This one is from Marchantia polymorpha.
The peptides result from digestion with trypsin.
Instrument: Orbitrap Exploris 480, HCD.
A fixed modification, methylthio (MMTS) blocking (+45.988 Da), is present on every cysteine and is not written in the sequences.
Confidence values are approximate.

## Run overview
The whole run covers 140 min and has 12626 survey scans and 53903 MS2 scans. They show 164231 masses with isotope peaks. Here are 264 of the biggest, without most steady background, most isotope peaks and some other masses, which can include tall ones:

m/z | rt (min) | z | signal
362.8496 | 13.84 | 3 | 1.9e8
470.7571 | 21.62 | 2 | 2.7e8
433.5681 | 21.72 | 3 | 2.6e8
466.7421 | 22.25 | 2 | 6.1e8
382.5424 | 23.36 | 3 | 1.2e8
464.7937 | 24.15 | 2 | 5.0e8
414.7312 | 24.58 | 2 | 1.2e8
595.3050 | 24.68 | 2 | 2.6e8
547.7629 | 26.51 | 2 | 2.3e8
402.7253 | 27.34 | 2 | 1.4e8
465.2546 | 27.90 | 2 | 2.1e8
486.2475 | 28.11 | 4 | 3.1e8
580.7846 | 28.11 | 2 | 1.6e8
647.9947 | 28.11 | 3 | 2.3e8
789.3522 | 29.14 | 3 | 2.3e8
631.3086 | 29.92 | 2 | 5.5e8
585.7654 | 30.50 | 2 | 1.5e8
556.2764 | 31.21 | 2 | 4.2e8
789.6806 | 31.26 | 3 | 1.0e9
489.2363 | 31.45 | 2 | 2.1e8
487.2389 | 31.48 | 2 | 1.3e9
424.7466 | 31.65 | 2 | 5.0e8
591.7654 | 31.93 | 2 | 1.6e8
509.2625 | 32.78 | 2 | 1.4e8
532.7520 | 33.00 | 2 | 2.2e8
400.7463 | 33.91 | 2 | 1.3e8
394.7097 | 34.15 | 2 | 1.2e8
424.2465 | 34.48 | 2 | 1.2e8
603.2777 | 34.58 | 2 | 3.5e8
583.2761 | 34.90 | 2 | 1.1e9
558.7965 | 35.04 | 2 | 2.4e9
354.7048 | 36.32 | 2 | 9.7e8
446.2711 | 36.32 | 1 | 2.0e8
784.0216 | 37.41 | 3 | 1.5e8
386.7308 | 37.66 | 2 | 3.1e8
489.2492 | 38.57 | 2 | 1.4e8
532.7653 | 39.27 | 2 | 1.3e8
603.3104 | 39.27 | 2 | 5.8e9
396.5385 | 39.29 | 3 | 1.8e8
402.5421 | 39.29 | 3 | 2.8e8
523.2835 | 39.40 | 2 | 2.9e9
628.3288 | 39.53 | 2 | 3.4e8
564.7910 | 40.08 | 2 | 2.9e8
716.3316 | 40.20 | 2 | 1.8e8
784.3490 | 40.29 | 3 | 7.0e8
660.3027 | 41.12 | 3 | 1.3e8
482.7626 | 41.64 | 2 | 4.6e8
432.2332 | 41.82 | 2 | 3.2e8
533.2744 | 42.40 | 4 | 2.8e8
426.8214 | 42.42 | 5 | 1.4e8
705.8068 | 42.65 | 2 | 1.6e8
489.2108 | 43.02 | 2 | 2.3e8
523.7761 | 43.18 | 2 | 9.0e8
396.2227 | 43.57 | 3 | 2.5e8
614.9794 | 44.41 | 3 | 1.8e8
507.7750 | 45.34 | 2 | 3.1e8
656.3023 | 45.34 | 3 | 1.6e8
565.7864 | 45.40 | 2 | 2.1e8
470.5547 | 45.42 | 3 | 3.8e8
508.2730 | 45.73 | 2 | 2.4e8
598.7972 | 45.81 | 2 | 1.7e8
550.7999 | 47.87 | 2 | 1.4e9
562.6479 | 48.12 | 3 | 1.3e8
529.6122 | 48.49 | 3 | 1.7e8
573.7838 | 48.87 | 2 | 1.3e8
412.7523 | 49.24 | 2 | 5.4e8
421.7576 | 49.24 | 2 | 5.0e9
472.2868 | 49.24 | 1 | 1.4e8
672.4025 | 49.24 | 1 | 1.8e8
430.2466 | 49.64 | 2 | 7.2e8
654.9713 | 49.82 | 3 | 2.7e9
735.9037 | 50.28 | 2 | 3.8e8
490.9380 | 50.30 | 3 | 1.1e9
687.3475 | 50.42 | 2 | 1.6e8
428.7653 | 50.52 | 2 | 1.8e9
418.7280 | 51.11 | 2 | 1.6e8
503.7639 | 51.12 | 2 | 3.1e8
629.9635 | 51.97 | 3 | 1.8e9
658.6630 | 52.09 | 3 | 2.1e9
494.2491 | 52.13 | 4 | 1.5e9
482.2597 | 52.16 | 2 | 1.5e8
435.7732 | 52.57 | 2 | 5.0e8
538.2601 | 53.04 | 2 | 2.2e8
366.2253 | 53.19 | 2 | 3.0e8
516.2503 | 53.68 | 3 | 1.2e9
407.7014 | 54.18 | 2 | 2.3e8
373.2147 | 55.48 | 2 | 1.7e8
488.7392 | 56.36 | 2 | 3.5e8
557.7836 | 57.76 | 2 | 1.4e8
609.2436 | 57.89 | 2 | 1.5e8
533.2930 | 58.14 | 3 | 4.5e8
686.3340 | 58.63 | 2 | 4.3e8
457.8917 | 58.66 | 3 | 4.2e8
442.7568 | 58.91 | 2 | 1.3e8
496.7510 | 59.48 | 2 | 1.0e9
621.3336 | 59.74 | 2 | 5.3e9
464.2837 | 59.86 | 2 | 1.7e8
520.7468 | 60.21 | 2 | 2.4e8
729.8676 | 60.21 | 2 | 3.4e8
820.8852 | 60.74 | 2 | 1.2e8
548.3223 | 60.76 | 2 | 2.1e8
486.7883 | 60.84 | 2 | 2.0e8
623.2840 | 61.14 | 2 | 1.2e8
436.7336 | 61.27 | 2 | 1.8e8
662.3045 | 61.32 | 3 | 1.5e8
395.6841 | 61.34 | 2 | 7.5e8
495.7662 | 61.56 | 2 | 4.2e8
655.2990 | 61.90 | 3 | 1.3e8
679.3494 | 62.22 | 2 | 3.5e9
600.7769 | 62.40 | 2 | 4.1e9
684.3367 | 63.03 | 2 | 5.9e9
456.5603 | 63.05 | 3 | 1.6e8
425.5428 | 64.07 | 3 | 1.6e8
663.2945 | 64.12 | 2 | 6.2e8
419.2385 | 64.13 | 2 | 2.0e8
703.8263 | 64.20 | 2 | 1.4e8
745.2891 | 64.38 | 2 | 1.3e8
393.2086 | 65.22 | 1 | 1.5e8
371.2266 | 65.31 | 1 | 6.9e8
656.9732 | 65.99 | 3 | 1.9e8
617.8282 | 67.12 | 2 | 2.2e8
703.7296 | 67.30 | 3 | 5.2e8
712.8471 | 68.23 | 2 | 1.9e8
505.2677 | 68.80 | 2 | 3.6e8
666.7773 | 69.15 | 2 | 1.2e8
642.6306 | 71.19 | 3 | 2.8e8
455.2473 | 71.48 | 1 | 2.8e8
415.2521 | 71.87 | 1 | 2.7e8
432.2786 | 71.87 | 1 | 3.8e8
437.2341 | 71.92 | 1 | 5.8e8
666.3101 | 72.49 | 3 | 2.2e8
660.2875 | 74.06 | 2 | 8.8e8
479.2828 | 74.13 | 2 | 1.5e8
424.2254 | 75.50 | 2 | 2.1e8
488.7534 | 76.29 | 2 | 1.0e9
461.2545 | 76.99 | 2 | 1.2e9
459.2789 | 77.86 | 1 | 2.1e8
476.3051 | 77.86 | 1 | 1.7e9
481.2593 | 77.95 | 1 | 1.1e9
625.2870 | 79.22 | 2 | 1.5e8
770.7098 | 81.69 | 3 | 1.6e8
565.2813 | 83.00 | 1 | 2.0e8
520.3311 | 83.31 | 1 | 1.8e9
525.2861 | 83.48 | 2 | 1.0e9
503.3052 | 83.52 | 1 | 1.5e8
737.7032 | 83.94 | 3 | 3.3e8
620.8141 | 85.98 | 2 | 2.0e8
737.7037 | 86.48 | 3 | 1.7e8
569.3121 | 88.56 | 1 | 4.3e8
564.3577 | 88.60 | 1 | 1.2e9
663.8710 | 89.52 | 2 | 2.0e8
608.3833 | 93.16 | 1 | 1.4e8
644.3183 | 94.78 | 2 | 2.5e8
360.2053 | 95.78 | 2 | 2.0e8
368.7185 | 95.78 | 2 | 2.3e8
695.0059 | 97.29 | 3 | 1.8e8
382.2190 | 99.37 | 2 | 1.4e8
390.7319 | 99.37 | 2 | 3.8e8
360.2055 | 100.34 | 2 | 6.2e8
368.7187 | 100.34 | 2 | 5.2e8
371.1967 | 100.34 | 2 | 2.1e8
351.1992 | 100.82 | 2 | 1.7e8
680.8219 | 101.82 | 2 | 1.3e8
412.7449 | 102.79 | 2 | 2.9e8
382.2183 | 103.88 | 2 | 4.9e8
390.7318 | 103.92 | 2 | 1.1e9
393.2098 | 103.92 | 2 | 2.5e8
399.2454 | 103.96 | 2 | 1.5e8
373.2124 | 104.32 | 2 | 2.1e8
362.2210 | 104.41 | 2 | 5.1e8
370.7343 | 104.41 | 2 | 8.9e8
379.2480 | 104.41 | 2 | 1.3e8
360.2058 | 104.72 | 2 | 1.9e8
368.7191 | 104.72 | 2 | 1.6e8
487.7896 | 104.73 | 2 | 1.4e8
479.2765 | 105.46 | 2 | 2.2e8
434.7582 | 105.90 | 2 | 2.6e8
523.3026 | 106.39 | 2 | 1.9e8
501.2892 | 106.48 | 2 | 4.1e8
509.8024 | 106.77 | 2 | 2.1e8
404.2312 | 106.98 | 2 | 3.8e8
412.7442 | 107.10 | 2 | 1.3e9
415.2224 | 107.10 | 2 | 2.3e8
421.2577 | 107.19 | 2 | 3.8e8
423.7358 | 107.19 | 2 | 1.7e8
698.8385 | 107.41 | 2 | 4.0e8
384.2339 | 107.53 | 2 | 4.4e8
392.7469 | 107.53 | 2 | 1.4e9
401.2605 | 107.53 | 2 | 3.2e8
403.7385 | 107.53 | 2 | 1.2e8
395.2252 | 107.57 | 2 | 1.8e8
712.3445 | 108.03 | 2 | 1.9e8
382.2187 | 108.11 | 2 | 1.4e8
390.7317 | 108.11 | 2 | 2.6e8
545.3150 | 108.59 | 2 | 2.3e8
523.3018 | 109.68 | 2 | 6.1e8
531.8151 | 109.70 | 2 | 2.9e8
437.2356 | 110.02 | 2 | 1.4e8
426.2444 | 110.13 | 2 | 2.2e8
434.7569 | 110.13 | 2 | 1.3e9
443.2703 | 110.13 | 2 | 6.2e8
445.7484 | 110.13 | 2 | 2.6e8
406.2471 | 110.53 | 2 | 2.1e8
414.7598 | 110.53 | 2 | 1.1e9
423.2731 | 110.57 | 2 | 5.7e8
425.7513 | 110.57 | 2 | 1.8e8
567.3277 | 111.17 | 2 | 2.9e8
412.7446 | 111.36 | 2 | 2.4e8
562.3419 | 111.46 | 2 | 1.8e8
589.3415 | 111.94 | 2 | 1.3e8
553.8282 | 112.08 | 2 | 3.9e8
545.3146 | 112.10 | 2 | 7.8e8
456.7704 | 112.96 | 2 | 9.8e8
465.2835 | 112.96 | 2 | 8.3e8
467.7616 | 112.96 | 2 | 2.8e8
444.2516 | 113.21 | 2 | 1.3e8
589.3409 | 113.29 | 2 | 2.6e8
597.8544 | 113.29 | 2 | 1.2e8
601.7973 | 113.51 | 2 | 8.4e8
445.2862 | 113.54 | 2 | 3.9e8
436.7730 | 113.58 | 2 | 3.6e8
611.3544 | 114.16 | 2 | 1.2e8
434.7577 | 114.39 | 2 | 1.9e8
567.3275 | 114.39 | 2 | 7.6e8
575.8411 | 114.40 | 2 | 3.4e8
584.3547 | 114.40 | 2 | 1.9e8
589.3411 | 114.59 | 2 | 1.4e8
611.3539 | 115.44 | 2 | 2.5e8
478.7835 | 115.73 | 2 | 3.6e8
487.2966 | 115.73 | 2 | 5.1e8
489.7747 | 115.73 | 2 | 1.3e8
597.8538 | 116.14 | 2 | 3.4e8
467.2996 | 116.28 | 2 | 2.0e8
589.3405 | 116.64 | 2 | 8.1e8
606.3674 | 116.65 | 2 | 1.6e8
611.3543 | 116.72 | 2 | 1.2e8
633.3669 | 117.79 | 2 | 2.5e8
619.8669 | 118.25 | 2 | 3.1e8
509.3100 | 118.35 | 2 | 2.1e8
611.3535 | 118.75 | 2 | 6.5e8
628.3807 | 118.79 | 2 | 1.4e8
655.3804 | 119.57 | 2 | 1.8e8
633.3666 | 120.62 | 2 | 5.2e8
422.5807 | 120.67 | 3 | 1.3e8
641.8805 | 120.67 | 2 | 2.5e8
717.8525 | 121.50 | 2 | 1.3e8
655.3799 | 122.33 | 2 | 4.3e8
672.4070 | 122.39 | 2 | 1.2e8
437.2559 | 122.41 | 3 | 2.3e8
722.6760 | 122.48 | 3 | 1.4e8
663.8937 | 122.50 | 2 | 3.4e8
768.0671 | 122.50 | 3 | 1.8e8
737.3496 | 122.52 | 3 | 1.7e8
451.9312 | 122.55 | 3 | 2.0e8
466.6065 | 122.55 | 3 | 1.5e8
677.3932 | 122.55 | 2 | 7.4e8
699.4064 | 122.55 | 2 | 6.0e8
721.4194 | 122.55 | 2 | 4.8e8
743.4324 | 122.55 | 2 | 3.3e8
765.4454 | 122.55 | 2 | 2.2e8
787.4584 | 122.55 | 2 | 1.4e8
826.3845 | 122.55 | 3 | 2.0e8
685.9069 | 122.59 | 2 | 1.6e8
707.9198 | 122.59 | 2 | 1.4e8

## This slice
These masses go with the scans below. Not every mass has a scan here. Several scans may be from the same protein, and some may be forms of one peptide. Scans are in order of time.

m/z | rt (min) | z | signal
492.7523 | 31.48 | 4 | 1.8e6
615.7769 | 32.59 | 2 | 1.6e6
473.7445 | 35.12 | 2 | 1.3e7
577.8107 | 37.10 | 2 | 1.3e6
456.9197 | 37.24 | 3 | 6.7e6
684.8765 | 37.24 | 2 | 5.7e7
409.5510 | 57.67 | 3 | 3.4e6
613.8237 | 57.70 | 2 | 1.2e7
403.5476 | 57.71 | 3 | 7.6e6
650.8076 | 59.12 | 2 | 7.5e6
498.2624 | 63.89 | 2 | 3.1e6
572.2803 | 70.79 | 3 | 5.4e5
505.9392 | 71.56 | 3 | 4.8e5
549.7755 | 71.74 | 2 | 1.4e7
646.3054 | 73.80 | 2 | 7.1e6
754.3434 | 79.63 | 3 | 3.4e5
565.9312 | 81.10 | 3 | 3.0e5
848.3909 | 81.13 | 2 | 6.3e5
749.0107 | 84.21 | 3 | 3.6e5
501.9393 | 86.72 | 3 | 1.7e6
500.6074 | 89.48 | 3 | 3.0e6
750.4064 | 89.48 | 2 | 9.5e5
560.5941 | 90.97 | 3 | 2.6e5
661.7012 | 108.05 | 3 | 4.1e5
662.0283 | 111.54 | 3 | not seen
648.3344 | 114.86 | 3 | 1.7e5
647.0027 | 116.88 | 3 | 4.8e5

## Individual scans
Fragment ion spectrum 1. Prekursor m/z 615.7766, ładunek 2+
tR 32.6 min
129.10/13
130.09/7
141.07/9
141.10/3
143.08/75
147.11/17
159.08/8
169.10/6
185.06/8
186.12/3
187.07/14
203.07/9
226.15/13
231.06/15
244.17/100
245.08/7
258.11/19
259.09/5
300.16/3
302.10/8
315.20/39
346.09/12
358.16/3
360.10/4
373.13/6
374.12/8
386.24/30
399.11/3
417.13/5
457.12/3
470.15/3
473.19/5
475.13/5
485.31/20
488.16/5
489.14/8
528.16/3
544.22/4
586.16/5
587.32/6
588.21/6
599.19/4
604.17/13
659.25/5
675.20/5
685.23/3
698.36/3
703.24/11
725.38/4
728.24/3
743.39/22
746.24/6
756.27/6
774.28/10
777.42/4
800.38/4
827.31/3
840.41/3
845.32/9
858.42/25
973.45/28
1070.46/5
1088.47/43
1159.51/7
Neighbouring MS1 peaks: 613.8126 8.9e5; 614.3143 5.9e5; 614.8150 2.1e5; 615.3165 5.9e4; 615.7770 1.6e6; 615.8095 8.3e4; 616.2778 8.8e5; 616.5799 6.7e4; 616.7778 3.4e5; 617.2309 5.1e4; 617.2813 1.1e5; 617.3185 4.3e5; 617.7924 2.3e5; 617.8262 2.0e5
Labelled peaks:
  129.10 y1-H2O
  130.09 y1-NH3
  141.10 internal AP-CO
  143.08 b2
  147.11 y1
  159.08 internal AD-CO
  169.10 internal AP
  187.07 internal AD
  203.07 internal DD-CO
  226.15 y2-H2O
  231.06 internal DD
  244.17 y2
  245.08 internal DE
  258.11 b3
  259.09 internal EE
  300.16 internal EVA
  302.10 internal ADD
  315.20 y3
  346.09 internal DDD
  358.16 internal EEV
  360.10 internal DDE
  373.13 b4
  374.12 internal DEE
  386.24 y4
  417.13 internal ADDD
  470.15 b5-H2O
  473.19 internal DEEV
  475.13 internal DDDE
  485.31 y5
  488.16 b5
  489.14 internal DDEE
  599.19 b6-H2O
  725.38 y7-H2O
  728.24 b7-H2O
  743.39 y7
  746.24 b7
  827.31 b8-H2O
  840.41 y8-H2O
  845.32 b8
  858.42 y8
  973.45 y9
  1070.46 y10-H2O
  1088.47 y10
  1159.51 y11
Best match: AADDDEEVAAPK
Assignment confidence: 99%
Protein: Uncharacterized protein (AXG93_1231s1040, A0A176VRN6)

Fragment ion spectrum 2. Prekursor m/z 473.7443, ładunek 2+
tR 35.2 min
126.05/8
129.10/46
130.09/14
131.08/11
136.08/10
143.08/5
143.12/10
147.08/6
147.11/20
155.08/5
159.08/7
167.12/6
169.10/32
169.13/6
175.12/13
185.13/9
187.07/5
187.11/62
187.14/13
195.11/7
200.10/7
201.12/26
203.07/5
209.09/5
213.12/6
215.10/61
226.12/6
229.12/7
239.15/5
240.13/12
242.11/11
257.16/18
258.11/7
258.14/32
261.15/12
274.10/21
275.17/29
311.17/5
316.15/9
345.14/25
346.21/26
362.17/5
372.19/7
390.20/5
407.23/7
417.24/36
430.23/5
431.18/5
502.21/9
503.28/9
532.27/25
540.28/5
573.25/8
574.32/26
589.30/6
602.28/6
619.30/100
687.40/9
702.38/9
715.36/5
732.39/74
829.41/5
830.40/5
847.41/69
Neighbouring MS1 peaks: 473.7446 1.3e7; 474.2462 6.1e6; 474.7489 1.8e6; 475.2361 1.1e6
Labelled peaks:
  129.10 y1-H2O
  130.09 y1-NH3
  143.08 internal AA
  147.11 y1
  187.07 internal DA
  187.11 a2
  200.10 internal AQ
  201.12 internal IS
  203.07 internal SD
  215.10 b2
  229.12 internal DI
  257.16 y2-H2O
  258.11 internal DAA
  258.14 y2-NH3
  274.10 internal SDA
  275.17 y2
  316.15 internal DIS
  345.14 internal SDAA
  346.21 y3
  417.24 y4
  431.18 internal DISD
  532.27 y5
  602.28 y6-NH3
  619.30 y6
  715.36 y7-NH3
  732.39 y7
  829.41 y8-H2O
  847.41 y8
Best match: VDISDAAQK
Assignment confidence: 99%
Protein: Uncharacterized protein (AXG93_1231s1040, A0A176VRN6)
Likely co-fragmented peptide: ASTIALENK, charge 2, m/z 473.76; its peaks: b2 159.08, y2 261.15, y3 390.20, y4 503.28, y5 574.32, y6 687.40

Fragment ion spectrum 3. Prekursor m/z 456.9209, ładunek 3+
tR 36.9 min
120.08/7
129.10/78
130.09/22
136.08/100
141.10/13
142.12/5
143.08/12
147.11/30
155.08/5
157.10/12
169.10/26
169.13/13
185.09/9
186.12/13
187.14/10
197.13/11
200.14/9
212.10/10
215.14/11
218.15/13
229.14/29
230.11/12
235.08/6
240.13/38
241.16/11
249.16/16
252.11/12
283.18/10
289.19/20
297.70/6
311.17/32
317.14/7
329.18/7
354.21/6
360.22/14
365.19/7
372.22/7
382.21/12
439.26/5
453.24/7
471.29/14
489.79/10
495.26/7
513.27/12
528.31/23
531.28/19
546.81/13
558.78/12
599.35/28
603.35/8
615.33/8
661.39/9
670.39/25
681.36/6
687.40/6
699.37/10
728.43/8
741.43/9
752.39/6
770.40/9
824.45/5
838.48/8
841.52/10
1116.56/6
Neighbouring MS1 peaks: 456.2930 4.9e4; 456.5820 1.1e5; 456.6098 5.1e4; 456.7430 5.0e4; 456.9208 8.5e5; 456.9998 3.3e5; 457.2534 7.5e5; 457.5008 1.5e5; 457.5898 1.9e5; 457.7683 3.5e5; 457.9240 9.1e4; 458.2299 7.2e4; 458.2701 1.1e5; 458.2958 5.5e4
Labelled peaks:
  129.10 y1-H2O
  130.09 y1-NH3
  147.11 y1
  187.14 a2
  197.13 b2-H2O
  200.14 y2-H2O
  215.14 b2
  218.15 y2
  229.14 y5++
  240.13 internal PAA
  289.19 y3
  311.17 internal PAAA
  317.14 internal TQS
  360.22 y4
  382.21 internal PAAAA
  513.27 b5-H2O
  528.31 y6
  531.28 b5
  599.35 y7
  670.39 y8
  681.36 b7-H2O
  699.37 b7
  741.43 y9
  752.39 b8-H2O
  770.40 b8
  838.48 y10
Best match: LTTQSPAAAAPAAAK
Assignment confidence: 99%
Protein: Uncharacterized protein (AXG93_1231s1040, A0A176VRN6)

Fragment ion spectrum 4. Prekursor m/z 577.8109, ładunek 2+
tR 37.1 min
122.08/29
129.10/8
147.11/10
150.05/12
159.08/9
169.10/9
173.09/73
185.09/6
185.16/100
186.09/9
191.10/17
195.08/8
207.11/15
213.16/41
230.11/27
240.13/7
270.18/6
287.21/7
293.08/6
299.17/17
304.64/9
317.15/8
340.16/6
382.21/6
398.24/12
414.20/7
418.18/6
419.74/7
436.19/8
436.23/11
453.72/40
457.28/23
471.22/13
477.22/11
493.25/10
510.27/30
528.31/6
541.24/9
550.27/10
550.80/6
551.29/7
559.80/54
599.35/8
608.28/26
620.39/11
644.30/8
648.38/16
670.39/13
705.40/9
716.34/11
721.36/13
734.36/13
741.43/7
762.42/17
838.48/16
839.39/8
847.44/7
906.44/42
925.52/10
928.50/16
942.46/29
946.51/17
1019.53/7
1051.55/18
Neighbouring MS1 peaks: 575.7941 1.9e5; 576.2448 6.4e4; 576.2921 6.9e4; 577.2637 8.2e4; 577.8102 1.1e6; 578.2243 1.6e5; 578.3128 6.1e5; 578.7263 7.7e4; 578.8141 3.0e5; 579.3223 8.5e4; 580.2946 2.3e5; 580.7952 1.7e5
Against scan 3, the neutral mass is about 214.13 Da lighter. The peaks in common include scan 3's y1, y6, y7, y8, y9 and y10. Shifted by that mass: that scan's b5 to 317.15 (b3 here).
Labelled peaks:
  129.10 y1-H2O
  147.11 y1
  230.11 b2
  317.15 b3
  414.20 b4
  419.74 y10++
  457.28 y5
  528.31 y6
  599.35 y7
  670.39 y8
  741.43 y9
  838.48 y10
Best match: TQSPAAAAPAAAK
Assignment confidence: 90%
Protein: Uncharacterized protein (AXG93_1231s1040, A0A176VRN6)

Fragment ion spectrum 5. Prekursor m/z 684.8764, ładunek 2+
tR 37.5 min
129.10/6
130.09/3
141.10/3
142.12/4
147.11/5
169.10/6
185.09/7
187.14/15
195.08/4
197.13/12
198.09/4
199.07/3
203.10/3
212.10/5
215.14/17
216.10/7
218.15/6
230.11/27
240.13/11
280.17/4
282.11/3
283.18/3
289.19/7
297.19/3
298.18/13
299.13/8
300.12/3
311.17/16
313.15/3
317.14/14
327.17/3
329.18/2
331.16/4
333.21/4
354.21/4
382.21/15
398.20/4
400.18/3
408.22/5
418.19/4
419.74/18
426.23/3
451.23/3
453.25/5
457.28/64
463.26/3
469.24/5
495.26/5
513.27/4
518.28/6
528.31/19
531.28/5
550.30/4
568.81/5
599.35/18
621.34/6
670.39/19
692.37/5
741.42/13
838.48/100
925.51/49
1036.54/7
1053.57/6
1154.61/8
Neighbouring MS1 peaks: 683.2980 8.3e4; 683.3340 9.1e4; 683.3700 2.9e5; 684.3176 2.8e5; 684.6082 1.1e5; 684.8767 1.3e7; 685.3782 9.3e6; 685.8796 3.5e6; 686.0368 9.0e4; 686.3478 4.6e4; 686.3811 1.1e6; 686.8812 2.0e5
The same neutral mass as scan 3, at another charge. Shared peaks include that scan's y1, y2, y3, y6, y7, y8, y9 and y10.
Labelled peaks:
  129.10 y1-H2O
  130.09 y1-NH3
  141.10 internal PA-CO
  147.11 y1
  169.10 internal PA
  185.09 internal SP
  187.14 a2
  197.13 b2-H2O
  198.09 internal QS-H2O
  203.10 internal TT
  212.10 internal TQ-H2O
  215.14 b2
  216.10 internal QS
  218.15 y2
  230.11 internal TQ
  240.13 internal PAA
  289.19 y3
  298.18 b3-H2O
  299.13 internal TQS-H2O
  311.17 internal PAAA
  313.15 internal QSP
  317.14 internal TQS
  327.17 internal SPAA
  331.16 internal TTQ
  382.21 internal PAAAA
  418.19 internal TTQS
  419.74 y10++
  426.23 b4-H2O
  457.28 y5
  463.26 y11++
  513.27 b5-H2O
  518.28 y12-H2O++
  528.31 y6
  531.28 b5
  568.81 y13-H2O++
  599.35 y7
  670.39 y8
  741.42 y9
  838.48 y10
  925.51 y11
  1036.54 y12-NH3
  1053.57 y12
  1154.61 y13
Best match: LTTQSPAAAAPAAAK
Assignment confidence: 99%
Protein: Uncharacterized protein (AXG93_1231s1040, A0A176VRN6)

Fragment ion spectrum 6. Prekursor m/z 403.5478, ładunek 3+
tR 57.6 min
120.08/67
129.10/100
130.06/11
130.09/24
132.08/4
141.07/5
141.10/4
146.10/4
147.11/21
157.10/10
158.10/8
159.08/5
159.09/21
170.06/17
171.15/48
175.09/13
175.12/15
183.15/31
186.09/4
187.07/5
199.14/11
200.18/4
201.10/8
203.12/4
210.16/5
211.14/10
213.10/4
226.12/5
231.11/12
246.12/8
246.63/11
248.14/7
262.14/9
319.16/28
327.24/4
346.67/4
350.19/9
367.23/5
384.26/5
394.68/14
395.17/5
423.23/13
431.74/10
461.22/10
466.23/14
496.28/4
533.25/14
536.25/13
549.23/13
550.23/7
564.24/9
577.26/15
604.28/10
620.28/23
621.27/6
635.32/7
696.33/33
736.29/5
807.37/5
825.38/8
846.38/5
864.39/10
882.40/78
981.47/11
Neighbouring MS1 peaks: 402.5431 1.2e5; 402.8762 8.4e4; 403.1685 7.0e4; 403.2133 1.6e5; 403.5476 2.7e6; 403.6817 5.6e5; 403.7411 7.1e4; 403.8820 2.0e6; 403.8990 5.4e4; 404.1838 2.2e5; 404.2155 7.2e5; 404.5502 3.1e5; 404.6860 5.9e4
Labelled peaks:
  120.08 immonium F
  129.10 y1-H2O
  130.09 y1-NH3
  147.11 y1
  200.18 a2
  210.16 b2-H2O
  211.14 b2-NH3
  262.14 y2
  319.16 y3
  327.24 b3
  367.23 b4-NH3
  384.26 b4
  466.23 y4
  496.28 b5-NH3
  696.33 y6
  807.37 y7-H2O
  825.38 y7
  864.39 y8-H2O
  882.40 y8
  981.47 y9
Best match: KVVGEFT(-h2o)FGDK
Assignment confidence: 85%
Protein: Uncharacterized protein (AXG93_1231s1040, A0A176VRN6)

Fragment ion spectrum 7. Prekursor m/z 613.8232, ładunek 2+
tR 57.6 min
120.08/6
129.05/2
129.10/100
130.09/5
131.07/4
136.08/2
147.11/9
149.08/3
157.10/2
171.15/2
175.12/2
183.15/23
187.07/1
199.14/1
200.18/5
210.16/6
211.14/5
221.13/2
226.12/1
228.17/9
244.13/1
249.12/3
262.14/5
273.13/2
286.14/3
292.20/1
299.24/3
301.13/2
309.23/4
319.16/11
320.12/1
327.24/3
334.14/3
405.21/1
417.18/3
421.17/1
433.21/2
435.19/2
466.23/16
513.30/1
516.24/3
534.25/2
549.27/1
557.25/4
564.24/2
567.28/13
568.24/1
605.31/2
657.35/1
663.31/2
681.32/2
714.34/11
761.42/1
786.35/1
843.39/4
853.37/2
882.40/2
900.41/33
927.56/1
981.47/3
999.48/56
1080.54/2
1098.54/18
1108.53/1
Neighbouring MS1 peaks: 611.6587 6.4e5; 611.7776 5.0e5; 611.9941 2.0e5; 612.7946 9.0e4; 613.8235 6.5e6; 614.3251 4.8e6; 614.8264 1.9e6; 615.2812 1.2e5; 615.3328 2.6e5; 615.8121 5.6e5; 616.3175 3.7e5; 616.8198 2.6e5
Against scan 6, this peptide measures about 18.01 Da heavier. Recurring here: that scan's b3, y1, y2, y3 and y4. Shifted by that mass: that scan's y6 to 714.34, y7 to 843.39, y8 to 900.41, y9 to 999.48.
Labelled peaks:
  120.08 immonium F
  129.10 y1-H2O
  130.09 y1-NH3
  147.11 y1
  157.10 internal VG
  171.15 internal VV-CO
  187.07 internal GE
  199.14 internal VV
  200.18 a2
  210.16 b2-H2O
  211.14 b2-NH3
  221.13 internal FT-CO
  228.17 b2
  244.13 y2-H2O
  249.12 internal FT
  262.14 y2
  286.14 internal VGE
  299.24 a3
  309.23 b3-H2O
  319.16 y3
  320.12 internal FGD
  327.24 b3
  334.14 internal GEF
  421.17 internal TFGD
  433.21 internal VGEF
  435.19 internal GEFT
  466.23 y4
  513.30 b5
  549.27 y5-H2O
  567.28 y5
  605.31 parent-NH3++
  714.34 y6
  761.42 b7
  843.39 y7
  882.40 y8-H2O
  900.41 y8
  981.47 y9-H2O
  999.48 y9
  1080.54 b10
  1098.54 y10
Best match: KVVGEFTFGDK
Assignment confidence: 99%
Protein: Uncharacterized protein (AXG93_1231s1040, A0A176VRN6)

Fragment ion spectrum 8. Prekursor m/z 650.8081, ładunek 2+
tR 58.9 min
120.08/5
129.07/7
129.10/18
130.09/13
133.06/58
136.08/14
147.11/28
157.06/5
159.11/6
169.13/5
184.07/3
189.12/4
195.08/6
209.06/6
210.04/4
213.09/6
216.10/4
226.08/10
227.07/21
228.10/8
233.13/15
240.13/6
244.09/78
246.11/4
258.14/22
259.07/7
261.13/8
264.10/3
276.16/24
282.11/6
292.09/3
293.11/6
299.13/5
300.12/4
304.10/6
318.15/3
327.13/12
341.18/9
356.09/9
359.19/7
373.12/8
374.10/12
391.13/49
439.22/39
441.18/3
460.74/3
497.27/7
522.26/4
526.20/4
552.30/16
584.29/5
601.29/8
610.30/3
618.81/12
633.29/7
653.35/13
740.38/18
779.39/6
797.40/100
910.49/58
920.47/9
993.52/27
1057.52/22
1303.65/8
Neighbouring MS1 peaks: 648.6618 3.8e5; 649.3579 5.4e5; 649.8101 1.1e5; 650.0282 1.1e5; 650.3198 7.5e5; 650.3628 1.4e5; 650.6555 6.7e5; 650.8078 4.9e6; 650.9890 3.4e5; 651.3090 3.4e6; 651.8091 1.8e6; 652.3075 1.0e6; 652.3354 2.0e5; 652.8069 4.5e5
Labelled peaks:
  129.10 y1-H2O
  130.09 y1-NH3
  136.08 immonium Y
  147.11 y1
  216.10 a2
  226.08 b2-H2O
  227.07 b2-NH3
  228.10 internal GST-H2O
  233.13 internal M(ox)L-CO
  244.09 b2
  246.11 internal GST
  258.14 y2-H2O
  261.13 internal M(ox)L
  276.16 y2
  293.11 internal YE
  318.15 internal M(ox)LG
  327.13 b3-CH4SO
  359.19 internal LGST
  373.12 b3-H2O
  374.10 b3-NH3
  391.13 b3
  439.22 y3
  552.30 y4
  584.29 y10-H2O++
  618.81 parent-CH4SO++
  653.35 y5
  740.38 y6
  779.39 y7-H2O
  797.40 y7
  910.49 y8
  993.52 y9-CH4SO
  1057.52 y9
Best match: DQM(ox)LGSTLYEK
Assignment confidence: 99%
Protein: Uncharacterized protein (AXG93_1231s1040, A0A176VRN6)

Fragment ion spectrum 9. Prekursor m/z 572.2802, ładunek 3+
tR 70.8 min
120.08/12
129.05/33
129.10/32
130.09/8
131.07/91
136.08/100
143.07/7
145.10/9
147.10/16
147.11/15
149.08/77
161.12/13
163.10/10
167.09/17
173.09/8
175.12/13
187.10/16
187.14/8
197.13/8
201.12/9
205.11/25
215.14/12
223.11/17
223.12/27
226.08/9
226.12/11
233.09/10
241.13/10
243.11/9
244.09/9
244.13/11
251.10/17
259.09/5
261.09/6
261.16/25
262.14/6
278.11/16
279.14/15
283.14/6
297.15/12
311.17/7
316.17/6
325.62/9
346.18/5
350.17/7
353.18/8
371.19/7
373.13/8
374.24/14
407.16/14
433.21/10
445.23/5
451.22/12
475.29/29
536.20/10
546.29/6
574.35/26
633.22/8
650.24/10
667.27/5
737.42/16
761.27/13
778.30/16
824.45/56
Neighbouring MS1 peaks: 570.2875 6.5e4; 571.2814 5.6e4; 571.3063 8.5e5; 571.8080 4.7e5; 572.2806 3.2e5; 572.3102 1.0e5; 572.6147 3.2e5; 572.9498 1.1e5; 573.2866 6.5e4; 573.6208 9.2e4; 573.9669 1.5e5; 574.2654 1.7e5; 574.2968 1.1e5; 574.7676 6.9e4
Labelled peaks:
  129.10 y1-H2O
  130.09 y1-NH3
  136.08 immonium Y
  147.11 y1
  244.13 y2-NH3
  261.09 b2-NH3
  261.16 y2
  278.11 b2
  350.17 internal SYV
  373.13 internal NEE
  374.24 y3
  407.16 b3
  451.22 internal SYVT
  475.29 y4
  536.20 b4
  574.35 y5
  633.22 b5-NH3
  650.24 b5
  737.42 y6
  761.27 b6-NH3
  778.30 b6
  824.45 y7
Best match: YNEENQISYVTLNK
Assignment confidence: 99%
Protein: Uncharacterized protein (AXG93_1231s1040, A0A176VRN6)

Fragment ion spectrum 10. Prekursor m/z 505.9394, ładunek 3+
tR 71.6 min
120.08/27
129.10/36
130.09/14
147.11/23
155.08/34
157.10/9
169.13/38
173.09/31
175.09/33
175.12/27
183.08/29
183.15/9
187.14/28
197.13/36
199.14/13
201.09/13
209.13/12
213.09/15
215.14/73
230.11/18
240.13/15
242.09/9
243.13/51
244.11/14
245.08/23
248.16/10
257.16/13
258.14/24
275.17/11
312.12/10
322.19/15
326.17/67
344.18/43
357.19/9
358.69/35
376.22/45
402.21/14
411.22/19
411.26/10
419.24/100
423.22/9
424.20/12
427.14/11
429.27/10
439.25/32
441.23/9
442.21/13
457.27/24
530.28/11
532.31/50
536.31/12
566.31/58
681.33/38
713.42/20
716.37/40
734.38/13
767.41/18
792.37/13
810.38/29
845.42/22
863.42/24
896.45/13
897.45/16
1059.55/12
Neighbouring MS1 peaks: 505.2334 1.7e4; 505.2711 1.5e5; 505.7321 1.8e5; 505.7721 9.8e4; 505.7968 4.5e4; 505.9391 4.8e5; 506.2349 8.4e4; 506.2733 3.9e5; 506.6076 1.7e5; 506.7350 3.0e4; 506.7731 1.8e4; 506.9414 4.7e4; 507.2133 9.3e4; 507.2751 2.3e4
Labelled peaks:
  129.10 y1-H2O
  130.09 y1-NH3
  147.11 y1
  157.10 internal GV
  169.13 internal PV-CO
  197.13 internal PV
  215.14 a2
  230.11 internal TQ
  243.13 b2
  257.16 y2-H2O
  258.14 y2-NH3
  275.17 y2
  326.17 b3-H2O
  344.18 b3
  358.69 y6-H2O++
  376.22 y3
  411.26 internal TLPV
  429.27 a4
  439.25 b4-H2O
  441.23 internal ETLP
  457.27 b4
  530.28 y9++
  532.31 y5
  536.31 b5-H2O
  716.37 y6-H2O
  734.38 y6
  845.42 y7-H2O
  863.42 y7
  1059.55 y9
Best match: IETLPVEW(ox)GVTQK
Assignment confidence: 90%
Protein: Uncharacterized protein (AXG93_1231s1040, A0A176VRN6)

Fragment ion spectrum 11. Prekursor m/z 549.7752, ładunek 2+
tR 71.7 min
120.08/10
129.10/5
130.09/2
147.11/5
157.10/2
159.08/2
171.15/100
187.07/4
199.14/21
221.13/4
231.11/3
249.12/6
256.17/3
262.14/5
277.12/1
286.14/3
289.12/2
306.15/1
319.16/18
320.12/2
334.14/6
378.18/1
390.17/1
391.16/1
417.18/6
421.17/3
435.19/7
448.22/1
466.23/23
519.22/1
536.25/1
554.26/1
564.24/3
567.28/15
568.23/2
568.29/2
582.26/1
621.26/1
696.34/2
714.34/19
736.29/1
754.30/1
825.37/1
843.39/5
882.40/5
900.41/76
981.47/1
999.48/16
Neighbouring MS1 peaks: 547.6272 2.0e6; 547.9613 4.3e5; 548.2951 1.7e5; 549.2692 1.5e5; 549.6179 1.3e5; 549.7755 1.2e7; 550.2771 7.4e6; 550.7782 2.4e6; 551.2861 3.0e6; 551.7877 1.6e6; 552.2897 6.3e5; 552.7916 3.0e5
Against scan 7, this peptide measures about 128.10 Da lighter. Recurring here: scan 7's y2, y3, y4, y5, y6, y7, y8 and y9. Shifted by that mass: that scan's b3 to 199.14 (b2 here).
Labelled peaks:
  120.08 immonium F
  129.10 y1-H2O
  130.09 y1-NH3
  147.11 y1
  157.10 internal VG
  159.08 internal GE-CO
  171.15 a2
  187.07 internal GE
  199.14 b2
  221.13 internal FT-CO
  231.11 internal FT-H2O
  249.12 internal FT
  256.17 b3
  262.14 y2
  277.12 internal EF
  286.14 internal VGE
  306.15 internal TFG
  319.16 y3
  320.12 internal FGD
  334.14 internal GEF
  421.17 internal TFGD
  435.19 internal GEFT
  448.22 y4-H2O
  466.23 y4
  567.28 y5
  696.34 y6-H2O
  714.34 y6
  825.37 y7-H2O
  843.39 y7
  882.40 y8-H2O
  900.41 y8
  981.47 y9-H2O
  999.48 y9
Best match: VVGEFTFGDK
Assignment confidence: 99%
Protein: Uncharacterized protein (AXG93_1231s1040, A0A176VRN6)

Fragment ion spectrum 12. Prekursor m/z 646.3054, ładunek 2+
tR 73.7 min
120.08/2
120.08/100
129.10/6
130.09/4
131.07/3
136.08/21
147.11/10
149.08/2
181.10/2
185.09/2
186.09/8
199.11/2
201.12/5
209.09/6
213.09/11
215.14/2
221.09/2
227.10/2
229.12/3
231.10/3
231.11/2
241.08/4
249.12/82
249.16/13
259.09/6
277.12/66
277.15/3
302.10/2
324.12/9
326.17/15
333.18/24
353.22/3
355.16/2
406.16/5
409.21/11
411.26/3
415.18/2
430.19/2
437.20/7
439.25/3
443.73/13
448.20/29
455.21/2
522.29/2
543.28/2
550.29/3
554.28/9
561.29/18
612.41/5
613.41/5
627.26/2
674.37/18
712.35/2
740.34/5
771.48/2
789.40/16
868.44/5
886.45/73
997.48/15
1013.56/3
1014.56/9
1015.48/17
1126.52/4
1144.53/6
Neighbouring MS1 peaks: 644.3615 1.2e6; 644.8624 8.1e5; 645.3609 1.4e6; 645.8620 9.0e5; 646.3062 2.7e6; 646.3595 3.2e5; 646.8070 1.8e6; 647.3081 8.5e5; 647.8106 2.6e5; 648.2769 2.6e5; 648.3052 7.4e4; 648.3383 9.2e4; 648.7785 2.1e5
Labelled peaks:
  120.08 immonium F
  129.10 y1-H2O
  130.09 y1-NH3
  147.11 y1
  185.09 internal PD-CO
  199.11 internal EP-CO
  201.12 internal DL-CO
  209.09 internal EP-H2O
  213.09 internal PD
  227.10 internal EP
  229.12 internal DL
  231.10 internal EE-CO
  241.08 internal EE-H2O
  249.12 a2
  259.09 internal EE
  277.12 b2
  302.10 internal DGE
  326.17 internal PDL
  333.18 y3
  406.16 b3
  415.18 internal IDGE
  430.19 y4-H2O
  439.25 internal PDLI
  443.73 y8++
  448.20 y4
  455.21 internal EPDL
  543.28 y5-H2O
  554.28 internal PDLID
  561.29 y5
  674.37 y6
  789.40 y7
  868.44 y8-H2O
  886.45 y8
  997.48 y9-H2O
  1015.48 y9
  1126.52 y10-H2O
  1144.53 y10
Best match: FEEPDLIDGEK
Assignment confidence: 99%
Protein: Uncharacterized protein (AXG93_1231s1040, A0A176VRN6)

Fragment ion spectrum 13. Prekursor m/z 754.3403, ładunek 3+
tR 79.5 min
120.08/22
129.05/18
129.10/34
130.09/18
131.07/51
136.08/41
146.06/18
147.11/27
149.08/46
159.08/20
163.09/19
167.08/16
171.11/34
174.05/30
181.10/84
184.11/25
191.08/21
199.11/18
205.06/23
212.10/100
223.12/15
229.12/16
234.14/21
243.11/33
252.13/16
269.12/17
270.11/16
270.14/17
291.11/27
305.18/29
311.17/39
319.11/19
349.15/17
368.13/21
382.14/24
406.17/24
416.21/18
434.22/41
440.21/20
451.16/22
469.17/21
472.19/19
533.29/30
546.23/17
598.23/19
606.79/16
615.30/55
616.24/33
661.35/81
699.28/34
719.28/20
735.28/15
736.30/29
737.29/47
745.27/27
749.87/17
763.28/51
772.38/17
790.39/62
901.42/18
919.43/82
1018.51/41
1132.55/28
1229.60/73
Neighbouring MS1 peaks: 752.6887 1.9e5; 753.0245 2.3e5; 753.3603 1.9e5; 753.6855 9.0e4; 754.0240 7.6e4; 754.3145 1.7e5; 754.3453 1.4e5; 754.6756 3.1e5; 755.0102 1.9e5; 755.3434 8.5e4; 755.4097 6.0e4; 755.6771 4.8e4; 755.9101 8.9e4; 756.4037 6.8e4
Labelled peaks:
  120.08 immonium F
  129.10 y1-H2O
  130.09 y1-NH3
  136.08 immonium Y
  147.11 y1
  159.08 internal AS
  171.11 internal AV
  181.10 internal PT-H2O
  184.11 internal PN-CO
  199.11 internal PT
  205.06 b2
  212.10 internal PN
  229.12 internal VE
  234.14 y2
  252.13 internal PTA-H2O
  270.14 internal PTA
  305.18 y3
  311.17 internal PNV
  368.13 b3
  416.21 y4-H2O
  434.22 y4
  440.21 internal PNVE
  451.16 b4-H2O
  469.17 b4
  533.29 y5
  598.23 b5-H2O
  606.79 y12-NH3++
  615.30 y12++
  616.24 b5
  661.35 y7
  699.28 b6-CH4SO
  735.28 a6
  745.27 b6-H2O
  749.87 y15++
  763.28 b6
  772.38 y8-H2O
  790.39 y8
  901.42 y9-H2O
  919.43 y9
  1018.51 y10
  1132.55 y11
  1229.60 y12
Best match: M(ox)GYTFM(ox)PTAPNVEEGAVEASK
Assignment confidence: 99%
Protein: Uncharacterized protein (AXG93_1231s1040, A0A176VRN6)

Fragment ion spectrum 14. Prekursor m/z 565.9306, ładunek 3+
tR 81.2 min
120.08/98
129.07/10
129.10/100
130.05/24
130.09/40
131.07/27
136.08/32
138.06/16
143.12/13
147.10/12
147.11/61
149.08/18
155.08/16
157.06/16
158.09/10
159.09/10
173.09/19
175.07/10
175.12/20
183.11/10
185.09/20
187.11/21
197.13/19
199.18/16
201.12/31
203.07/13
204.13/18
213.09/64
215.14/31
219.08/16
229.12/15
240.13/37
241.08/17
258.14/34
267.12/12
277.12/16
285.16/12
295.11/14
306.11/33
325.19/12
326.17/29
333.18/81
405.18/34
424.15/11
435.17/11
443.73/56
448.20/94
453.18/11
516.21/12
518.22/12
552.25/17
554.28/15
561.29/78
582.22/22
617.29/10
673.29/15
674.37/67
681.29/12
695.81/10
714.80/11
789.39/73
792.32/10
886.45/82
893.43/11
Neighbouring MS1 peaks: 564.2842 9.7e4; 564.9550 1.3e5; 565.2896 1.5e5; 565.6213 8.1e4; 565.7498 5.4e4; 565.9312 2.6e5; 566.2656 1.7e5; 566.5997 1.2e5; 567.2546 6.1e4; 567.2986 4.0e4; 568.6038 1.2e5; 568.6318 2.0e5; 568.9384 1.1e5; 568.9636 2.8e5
Against scan 12, the neutral mass is about 404.17 Da heavier. Shared peaks include that scan's y1, y3, y4, y5, y6, y7, y8 and y8++. Shifted by that mass: scan 12's b2 to 681.29 (b6 here).
Labelled peaks:
  120.08 immonium F
  129.10 y1-H2O
  130.09 y1-NH3
  147.11 y1
  185.09 internal PD-CO
  187.11 b2
  201.12 internal DL-CO
  213.09 internal PD
  219.08 internal AM(ox)
  229.12 internal DL
  240.13 b3-H2O
  258.14 b3
  267.12 internal M(ox)F-CO
  277.12 internal FE
  295.11 internal M(ox)F
  306.11 internal SAM(ox)
  326.17 internal PDL
  333.18 y3
  405.18 b4
  424.15 internal M(ox)FE
  443.73 y8++
  448.20 y4
  453.18 internal SAM(ox)F
  552.25 b5
  554.28 internal PDLID
  561.29 y5
  617.29 b6-CH4SO
  674.37 y6
  681.29 b6
  789.39 y7
  792.32 b7-H2O
  886.45 y8
Best match: VSAM(ox)FEEPDLIDGEK
Assignment confidence: 99%
Protein: Uncharacterized protein (AXG93_1231s1040, A0A176VRN6)

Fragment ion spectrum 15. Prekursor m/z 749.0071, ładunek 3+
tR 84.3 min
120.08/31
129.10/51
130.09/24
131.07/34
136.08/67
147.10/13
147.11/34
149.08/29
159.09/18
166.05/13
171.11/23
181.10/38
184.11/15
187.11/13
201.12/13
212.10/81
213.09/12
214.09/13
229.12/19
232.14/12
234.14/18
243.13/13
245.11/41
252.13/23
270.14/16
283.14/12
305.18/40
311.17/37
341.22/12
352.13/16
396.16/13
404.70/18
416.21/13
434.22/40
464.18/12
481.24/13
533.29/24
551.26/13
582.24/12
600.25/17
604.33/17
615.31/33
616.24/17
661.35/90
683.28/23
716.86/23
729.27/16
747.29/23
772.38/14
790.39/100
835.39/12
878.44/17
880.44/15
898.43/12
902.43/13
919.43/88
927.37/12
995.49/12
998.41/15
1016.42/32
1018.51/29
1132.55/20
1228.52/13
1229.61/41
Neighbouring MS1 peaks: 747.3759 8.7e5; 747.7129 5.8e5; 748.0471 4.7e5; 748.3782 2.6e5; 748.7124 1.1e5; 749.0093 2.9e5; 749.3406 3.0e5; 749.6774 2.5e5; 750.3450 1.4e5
Relative to scan 13, the neutral mass is about 16.00 Da lighter. Recurring here: that scan's y5, y7, y8, y9, y10, y11, y12 and y12++. Moved by the same mass: that scan's b3 to 352.13, b5 to 600.25, b6 to 747.29.
Labelled peaks:
  120.08 immonium F
  129.10 y1-H2O
  130.09 y1-NH3
  136.08 immonium Y
  147.11 y1
  171.11 internal AV
  184.11 internal PN-CO
  201.12 internal VE-CO
  212.10 internal PN
  229.12 internal VE
  234.14 y2
  252.13 internal PTA-H2O
  270.14 internal PTA
  283.14 internal APN
  305.18 y3
  311.17 internal PNV
  352.13 b3
  396.16 internal TFM(ox)
  416.21 y4-H2O
  434.22 y4
  481.24 internal PTAPN
  533.29 y5
  582.24 b5-H2O
  600.25 b5
  604.33 y6
  615.31 y12++
  661.35 y7
  683.28 b6-CH4SO
  729.27 b6-H2O
  747.29 b6
  772.38 y8-H2O
  790.39 y8
  919.43 y9
  927.37 b8-H2O
  998.41 b9-H2O
  1016.42 b9
  1018.51 y10
  1132.55 y11
  1229.61 y12
Best match: MGYTFM(ox)PTAPNVEEGAVEASK
Assignment confidence: 98%
Protein: Uncharacterized protein (AXG93_1231s1040, A0A176VRN6)

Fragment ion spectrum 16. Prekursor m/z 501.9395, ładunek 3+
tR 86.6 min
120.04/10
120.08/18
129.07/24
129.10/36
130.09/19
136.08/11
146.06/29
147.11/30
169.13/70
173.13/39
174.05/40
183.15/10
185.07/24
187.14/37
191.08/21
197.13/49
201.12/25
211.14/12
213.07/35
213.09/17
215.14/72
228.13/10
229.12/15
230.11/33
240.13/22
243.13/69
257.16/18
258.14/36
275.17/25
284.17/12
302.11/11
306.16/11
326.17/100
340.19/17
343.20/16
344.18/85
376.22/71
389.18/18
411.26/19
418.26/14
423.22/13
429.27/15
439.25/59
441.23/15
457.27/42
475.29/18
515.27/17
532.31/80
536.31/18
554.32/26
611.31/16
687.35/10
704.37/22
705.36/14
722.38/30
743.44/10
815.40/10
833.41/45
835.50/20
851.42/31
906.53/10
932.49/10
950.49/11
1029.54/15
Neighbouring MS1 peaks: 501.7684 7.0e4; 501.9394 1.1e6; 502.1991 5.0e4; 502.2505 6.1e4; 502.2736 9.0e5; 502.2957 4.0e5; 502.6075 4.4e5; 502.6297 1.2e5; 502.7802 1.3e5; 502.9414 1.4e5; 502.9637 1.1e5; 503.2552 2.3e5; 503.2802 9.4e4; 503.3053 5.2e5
Against scan 10, this peptide measures about 12.00 Da lighter. The peaks in common include scan 10's b2, b3, b4, y1, y2, y3 and y5. Shifted by that mass: scan 10's y6 to 722.38, y7 to 851.42.
Labelled peaks:
  129.10 y1-H2O
  130.09 y1-NH3
  147.11 y1
  169.13 internal PV-CO
  173.13 internal VT-CO
  183.15 internal LP-CO
  197.13 internal PV
  201.12 internal VT
  211.14 internal LP
  215.14 a2
  229.12 internal VE
  230.11 internal TQ
  243.13 b2
  257.16 y2-H2O
  258.14 y2-NH3
  275.17 y2
  326.17 b3-H2O
  344.18 b3
  376.22 y3
  411.26 internal TLPV
  429.27 a4
  439.25 b4-H2O
  441.23 internal ETLP
  457.27 b4
  475.29 y4
  515.27 y9-H2O++
  532.31 y5
  536.31 b5-H2O
  554.32 b5
  687.35 y12-NH3++
  704.37 y6-H2O
  705.36 y6-NH3
  722.38 y6
  833.41 y7-H2O
  851.42 y7
  932.49 y8-H2O
  950.49 y8
Best match: IETLPVEW(kyn)GVTQK
Assignment confidence: 90%
Protein: Uncharacterized protein (AXG93_1231s1040, A0A176VRN6)

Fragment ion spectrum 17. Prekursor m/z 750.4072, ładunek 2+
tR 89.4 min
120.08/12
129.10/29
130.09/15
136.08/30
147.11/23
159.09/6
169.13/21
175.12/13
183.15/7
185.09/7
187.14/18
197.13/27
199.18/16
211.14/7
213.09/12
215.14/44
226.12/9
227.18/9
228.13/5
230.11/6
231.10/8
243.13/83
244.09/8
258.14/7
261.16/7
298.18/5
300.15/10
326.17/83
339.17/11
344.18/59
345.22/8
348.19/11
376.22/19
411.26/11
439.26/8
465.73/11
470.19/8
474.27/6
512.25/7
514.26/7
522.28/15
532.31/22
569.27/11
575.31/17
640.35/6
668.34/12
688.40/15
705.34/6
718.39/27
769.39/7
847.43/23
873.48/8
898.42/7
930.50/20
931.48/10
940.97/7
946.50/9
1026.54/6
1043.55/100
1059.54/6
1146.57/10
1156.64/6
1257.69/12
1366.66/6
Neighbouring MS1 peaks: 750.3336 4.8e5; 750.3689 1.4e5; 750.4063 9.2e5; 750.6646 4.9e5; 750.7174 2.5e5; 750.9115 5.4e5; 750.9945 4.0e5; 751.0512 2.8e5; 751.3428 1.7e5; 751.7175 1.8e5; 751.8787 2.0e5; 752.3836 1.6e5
Compared with scan 16, this peptide measures about 4.00 Da lighter. The peaks in common include that scan's b2, b3, y1, y3 and y5. Moved by the same mass: that scan's y6 to 718.39, y7 to 847.43, y8 to 946.50.
Labelled peaks:
  129.10 y1-H2O
  130.09 y1-NH3
  147.11 y1
  159.09 immonium W
  169.13 internal PV-CO
  183.15 internal LP-CO
  197.13 internal PV
  211.14 internal LP
  213.09 internal ET-H2O
  215.14 a2
  230.11 internal TQ
  231.10 internal ET
  243.13 b2
  258.14 y2-NH3
  326.17 b3-H2O
  344.18 b3
  376.22 y3
  411.26 internal TLPV
  439.26 b4-H2O
  512.25 internal PVEW
  522.28 y9++
  532.31 y5
  569.27 internal PVEWG
  668.34 internal PVEWGV
  718.39 y6
  847.43 y7
  946.50 y8
  1043.55 y9
  1156.64 y10
  1257.69 y11
Best match: IETLPVEWGVTQK
Assignment confidence: 99%
Protein: Uncharacterized protein (AXG93_1231s1040, A0A176VRN6)

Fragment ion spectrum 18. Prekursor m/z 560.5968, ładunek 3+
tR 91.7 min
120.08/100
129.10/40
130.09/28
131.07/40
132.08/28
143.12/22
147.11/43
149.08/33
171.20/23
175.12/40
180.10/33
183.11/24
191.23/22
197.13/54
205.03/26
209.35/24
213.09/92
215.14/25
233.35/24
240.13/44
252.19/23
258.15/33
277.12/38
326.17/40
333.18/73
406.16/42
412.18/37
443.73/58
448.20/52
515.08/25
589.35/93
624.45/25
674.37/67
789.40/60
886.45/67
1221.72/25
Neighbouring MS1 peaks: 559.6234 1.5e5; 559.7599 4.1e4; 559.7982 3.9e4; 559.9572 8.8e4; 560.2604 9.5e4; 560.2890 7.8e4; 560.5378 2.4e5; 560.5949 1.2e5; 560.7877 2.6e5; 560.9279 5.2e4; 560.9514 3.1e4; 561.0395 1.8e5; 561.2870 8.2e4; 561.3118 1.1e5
Against scan 14, the neutral mass is about 16.00 Da lighter. The peaks in common include scan 14's b3, y1, y3, y4, y6, y7, y8 and y8++.
Labelled peaks:
  120.08 immonium F
  129.10 y1-H2O
  130.09 y1-NH3
  147.11 y1
  213.09 internal PD
  240.13 b3-H2O
  258.15 b3
  277.12 internal FE
  326.17 internal PDL
  333.18 y3
  443.73 y8++
  448.20 y4
  674.37 y6
  789.40 y7
  886.45 y8
Best match: VSAMFEEPDLIDGEK
Assignment confidence: 99%
Protein: Uncharacterized protein (AXG93_1231s1040, A0A176VRN6)

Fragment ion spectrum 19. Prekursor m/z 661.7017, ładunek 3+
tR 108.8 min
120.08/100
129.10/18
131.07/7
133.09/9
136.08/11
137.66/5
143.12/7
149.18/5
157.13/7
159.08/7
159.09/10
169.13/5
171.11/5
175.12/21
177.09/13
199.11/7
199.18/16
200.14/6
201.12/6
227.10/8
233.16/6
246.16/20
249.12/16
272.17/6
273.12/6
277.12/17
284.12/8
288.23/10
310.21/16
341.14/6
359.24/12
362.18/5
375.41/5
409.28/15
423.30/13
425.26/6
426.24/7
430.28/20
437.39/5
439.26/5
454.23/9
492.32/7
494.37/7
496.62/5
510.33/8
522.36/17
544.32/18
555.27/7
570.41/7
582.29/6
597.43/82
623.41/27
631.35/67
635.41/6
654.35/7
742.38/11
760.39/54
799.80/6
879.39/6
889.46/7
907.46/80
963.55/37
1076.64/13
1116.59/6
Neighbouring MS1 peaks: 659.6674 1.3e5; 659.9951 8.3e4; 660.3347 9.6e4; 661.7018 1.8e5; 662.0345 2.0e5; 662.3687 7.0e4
Labelled peaks:
  120.08 immonium F
  143.12 internal GI-CO
  171.11 internal GI
  175.12 y1
  199.11 internal TP
  201.12 internal VT
  227.10 internal PE
  246.16 y2
  249.12 internal FE-CO
  273.12 internal SNA
  277.12 internal FE
  284.12 internal PEG
  310.21 b3
  341.14 internal PEGG
  359.24 y3
  409.28 internal PVLV
  423.30 b4
  430.28 y4
  454.23 y8++
  494.37 a5
  510.33 internal PVLVT
  522.36 b5
  544.32 y5
  623.41 b6
  631.35 y6
  742.38 y7-H2O
  760.39 y7
  889.46 y8-H2O
  907.46 y8
  963.55 b10
  1076.64 b11
  1116.59 y11-H2O
Best match: IPVLVTPEGGIFESNAIAR
Assignment confidence: 99%
Protein: Uncharacterized protein (AXG93_1231s1040, A0A176VRN6)

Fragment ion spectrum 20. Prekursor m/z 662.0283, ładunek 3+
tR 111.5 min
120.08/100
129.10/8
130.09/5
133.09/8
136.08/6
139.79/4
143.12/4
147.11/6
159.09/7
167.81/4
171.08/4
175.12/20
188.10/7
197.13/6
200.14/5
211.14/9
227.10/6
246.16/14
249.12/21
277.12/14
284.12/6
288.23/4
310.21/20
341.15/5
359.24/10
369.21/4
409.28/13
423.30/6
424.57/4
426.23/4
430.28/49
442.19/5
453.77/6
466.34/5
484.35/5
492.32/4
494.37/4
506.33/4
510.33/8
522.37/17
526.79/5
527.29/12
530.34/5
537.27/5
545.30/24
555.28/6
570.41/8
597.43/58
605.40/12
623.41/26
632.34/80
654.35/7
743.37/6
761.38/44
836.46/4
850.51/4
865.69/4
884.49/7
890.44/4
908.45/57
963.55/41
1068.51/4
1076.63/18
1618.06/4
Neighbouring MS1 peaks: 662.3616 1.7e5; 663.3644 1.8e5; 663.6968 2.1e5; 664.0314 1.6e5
Against scan 19, the neutral mass is about 0.98 Da heavier. Recurring here: that scan's b5, b6, b10, b11, y1, y2, y3 and y4. Shifted by that mass: that scan's y5 to 545.30, y6 to 632.34, y7 to 761.38, y8 to 908.45.
Labelled peaks:
  120.08 immonium F
  175.12 y1
  197.13 internal PV
  211.14 b2
  227.10 internal PE
  246.16 y2
  249.12 internal FE-CO
  277.12 internal FE
  284.12 internal PEG
  310.21 b3
  341.15 internal PEGG
  359.24 y3
  409.28 internal PVLV
  423.30 b4
  430.28 y4
  494.37 a5
  510.33 internal PVLVT
  522.37 b5
  545.30 y5
  605.40 b6-H2O
  623.41 b6
  632.34 y6
  743.37 y7-H2O
  761.38 y7
  890.44 y8-H2O
  908.45 y8
  963.55 b10
  1076.63 b11
Best match: IPVLVTPEGGIFESN(deam)AIAR
Assignment confidence: 99%
Protein: Uncharacterized protein (AXG93_1231s1040, A0A176VRN6)

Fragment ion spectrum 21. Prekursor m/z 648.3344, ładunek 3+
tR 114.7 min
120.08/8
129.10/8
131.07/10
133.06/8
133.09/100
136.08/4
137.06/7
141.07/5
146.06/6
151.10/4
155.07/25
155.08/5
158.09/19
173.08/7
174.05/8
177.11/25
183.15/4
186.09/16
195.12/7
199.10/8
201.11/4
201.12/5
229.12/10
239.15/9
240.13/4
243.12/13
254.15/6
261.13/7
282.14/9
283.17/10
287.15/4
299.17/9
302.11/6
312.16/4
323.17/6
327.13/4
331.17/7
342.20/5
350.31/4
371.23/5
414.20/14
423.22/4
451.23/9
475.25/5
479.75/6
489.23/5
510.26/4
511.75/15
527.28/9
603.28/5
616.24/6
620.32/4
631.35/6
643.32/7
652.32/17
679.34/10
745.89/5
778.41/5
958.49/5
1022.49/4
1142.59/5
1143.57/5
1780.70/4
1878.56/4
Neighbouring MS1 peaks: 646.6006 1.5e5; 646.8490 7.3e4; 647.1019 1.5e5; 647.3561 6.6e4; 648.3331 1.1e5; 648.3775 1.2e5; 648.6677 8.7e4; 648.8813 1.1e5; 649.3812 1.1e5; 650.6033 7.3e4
Labelled peaks:
  129.10 y1-H2O
  158.09 a2
  186.09 b2
  282.14 b3-NH3
  299.17 b3
  342.20 internal LDL
  414.20 b4
  451.23 y3
  479.75 y8-CH4SO++
  510.26 b5-NH3
  511.75 y8++
  527.28 b5
  620.32 y11-CH4SO++
  643.32 y11-H2O++
  652.32 y11++
  679.34 y5
  778.41 y6
  1022.49 y8
  1142.59 y10-CH4SO
Best match: NALDLLPPSPM(ox)VLDNW(kyn)K
Assignment confidence: 85%
Protein: Uncharacterized protein (AXG93_1231s1040, A0A176VRN6)

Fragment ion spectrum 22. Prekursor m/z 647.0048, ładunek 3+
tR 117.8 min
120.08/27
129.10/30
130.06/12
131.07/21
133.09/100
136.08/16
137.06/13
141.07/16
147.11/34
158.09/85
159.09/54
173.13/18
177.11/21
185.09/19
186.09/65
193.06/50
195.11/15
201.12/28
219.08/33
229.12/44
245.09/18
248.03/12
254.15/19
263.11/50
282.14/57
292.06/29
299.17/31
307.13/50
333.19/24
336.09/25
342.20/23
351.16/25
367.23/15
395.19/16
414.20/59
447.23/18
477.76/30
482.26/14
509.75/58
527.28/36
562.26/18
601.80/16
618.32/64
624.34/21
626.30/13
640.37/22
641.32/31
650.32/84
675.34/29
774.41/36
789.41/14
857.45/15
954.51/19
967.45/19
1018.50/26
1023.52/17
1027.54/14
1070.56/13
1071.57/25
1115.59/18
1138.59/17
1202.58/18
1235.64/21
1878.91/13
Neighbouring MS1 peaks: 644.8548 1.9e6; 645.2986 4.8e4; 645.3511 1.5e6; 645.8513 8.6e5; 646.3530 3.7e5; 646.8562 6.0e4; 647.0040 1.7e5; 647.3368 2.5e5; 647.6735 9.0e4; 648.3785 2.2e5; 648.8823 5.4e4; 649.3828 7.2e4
Compared with scan 21, this peptide measures about 3.99 Da lighter. Shared peaks include scan 21's b2, b3, b4 and b5. Moved by the same mass, divided by the ion's charge: that scan's y3 to 447.23, y5 to 675.34, y6 to 774.41, y8 to 1018.50, y8++ to 509.75.
Labelled peaks:
  129.10 y1-H2O
  147.11 y1
  158.09 a2
  159.09 immonium W
  185.09 internal PS
  186.09 b2
  195.11 internal PP
  201.12 internal LD-CO
  229.12 internal LD
  245.09 internal PM(ox)
  282.14 b3-NH3
  299.17 b3
  333.19 y2
  342.20 internal LDL
  414.20 b4
  447.23 y3
  477.76 y8-CH4SO++
  509.75 y8++
  527.28 b5
  562.26 y4
  601.80 y10++
  618.32 y11-CH4SO++
  640.37 b6
  650.32 y11++
  675.34 y5
  774.41 y6
  857.45 y7-CH4SO
  954.51 y8-CH4SO
  1018.50 y8
  1138.59 y10-CH4SO
  1202.58 y10
  1235.64 y11-CH4SO
Best match: NALDLLPPSPM(ox)VLDNWK
Assignment confidence: 99%
Protein: Uncharacterized protein (AXG93_1231s1040, A0A176VRN6)

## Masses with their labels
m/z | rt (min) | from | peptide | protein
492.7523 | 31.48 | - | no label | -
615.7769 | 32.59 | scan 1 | AADDDEEVAAPK | Uncharacterized protein (A0A176VRN6)
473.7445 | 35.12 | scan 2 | VDISDAAQK | Uncharacterized protein (A0A176VRN6)
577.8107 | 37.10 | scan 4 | TQSPAAAAPAAAK | Uncharacterized protein (A0A176VRN6)
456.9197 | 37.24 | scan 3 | LTTQSPAAAAPAAAK | Uncharacterized protein (A0A176VRN6)
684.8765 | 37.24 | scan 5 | LTTQSPAAAAPAAAK | Uncharacterized protein (A0A176VRN6)
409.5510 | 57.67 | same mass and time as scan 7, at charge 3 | KVVGEFTFGDK | Uncharacterized protein (A0A176VRN6)
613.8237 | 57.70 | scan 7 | KVVGEFTFGDK | Uncharacterized protein (A0A176VRN6)
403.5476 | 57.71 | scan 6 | KVVGEFT(-h2o)FGDK | Uncharacterized protein (A0A176VRN6)
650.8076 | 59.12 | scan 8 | DQM(ox)LGSTLYEK | Uncharacterized protein (A0A176VRN6)
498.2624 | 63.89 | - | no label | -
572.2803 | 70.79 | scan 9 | YNEENQISYVTLNK | Uncharacterized protein (A0A176VRN6)
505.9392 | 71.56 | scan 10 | IETLPVEW(ox)GVTQK | Uncharacterized protein (A0A176VRN6)
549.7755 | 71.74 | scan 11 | VVGEFTFGDK | Uncharacterized protein (A0A176VRN6)
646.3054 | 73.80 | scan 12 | FEEPDLIDGEK | Uncharacterized protein (A0A176VRN6)
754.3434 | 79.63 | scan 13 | M(ox)GYTFM(ox)PTAPNVEEGAVEASK | Uncharacterized protein (A0A176VRN6)
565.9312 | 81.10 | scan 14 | VSAM(ox)FEEPDLIDGEK | Uncharacterized protein (A0A176VRN6)
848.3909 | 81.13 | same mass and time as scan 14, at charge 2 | VSAM(ox)FEEPDLIDGEK | Uncharacterized protein (A0A176VRN6)
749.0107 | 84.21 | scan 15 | MGYTFM(ox)PTAPNVEEGAVEASK | Uncharacterized protein (A0A176VRN6)
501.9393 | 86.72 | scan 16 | IETLPVEW(kyn)GVTQK | Uncharacterized protein (A0A176VRN6)
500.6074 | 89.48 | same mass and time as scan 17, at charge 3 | IETLPVEWGVTQK | Uncharacterized protein (A0A176VRN6)
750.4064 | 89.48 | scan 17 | IETLPVEWGVTQK | Uncharacterized protein (A0A176VRN6)
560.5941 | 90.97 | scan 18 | VSAMFEEPDLIDGEK | Uncharacterized protein (A0A176VRN6)
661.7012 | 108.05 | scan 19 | IPVLVTPEGGIFESNAIAR | Uncharacterized protein (A0A176VRN6)
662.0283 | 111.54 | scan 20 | IPVLVTPEGGIFESN(deam)AIAR | Uncharacterized protein (A0A176VRN6)
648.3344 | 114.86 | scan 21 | NALDLLPPSPM(ox)VLDNW(kyn)K | Uncharacterized protein (A0A176VRN6)
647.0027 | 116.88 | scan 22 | NALDLLPPSPM(ox)VLDNWK | Uncharacterized protein (A0A176VRN6)

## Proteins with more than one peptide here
- Scans 1, 2, 3, 4, 5, 6, 7, 8, 9, 10, 11, 12, 13, 14, 15, 16, 17, 18, 19, 20, 21 and 22: 14 peptides of Uncharacterized protein (AXG93_1231s1040, A0A176VRN6). These scans cover residues 68-80, 93-111, 118-128, 154-174, 240-265, 290-301, 305-321, 358-371, 430-438 and 441-455 of its 463 residues.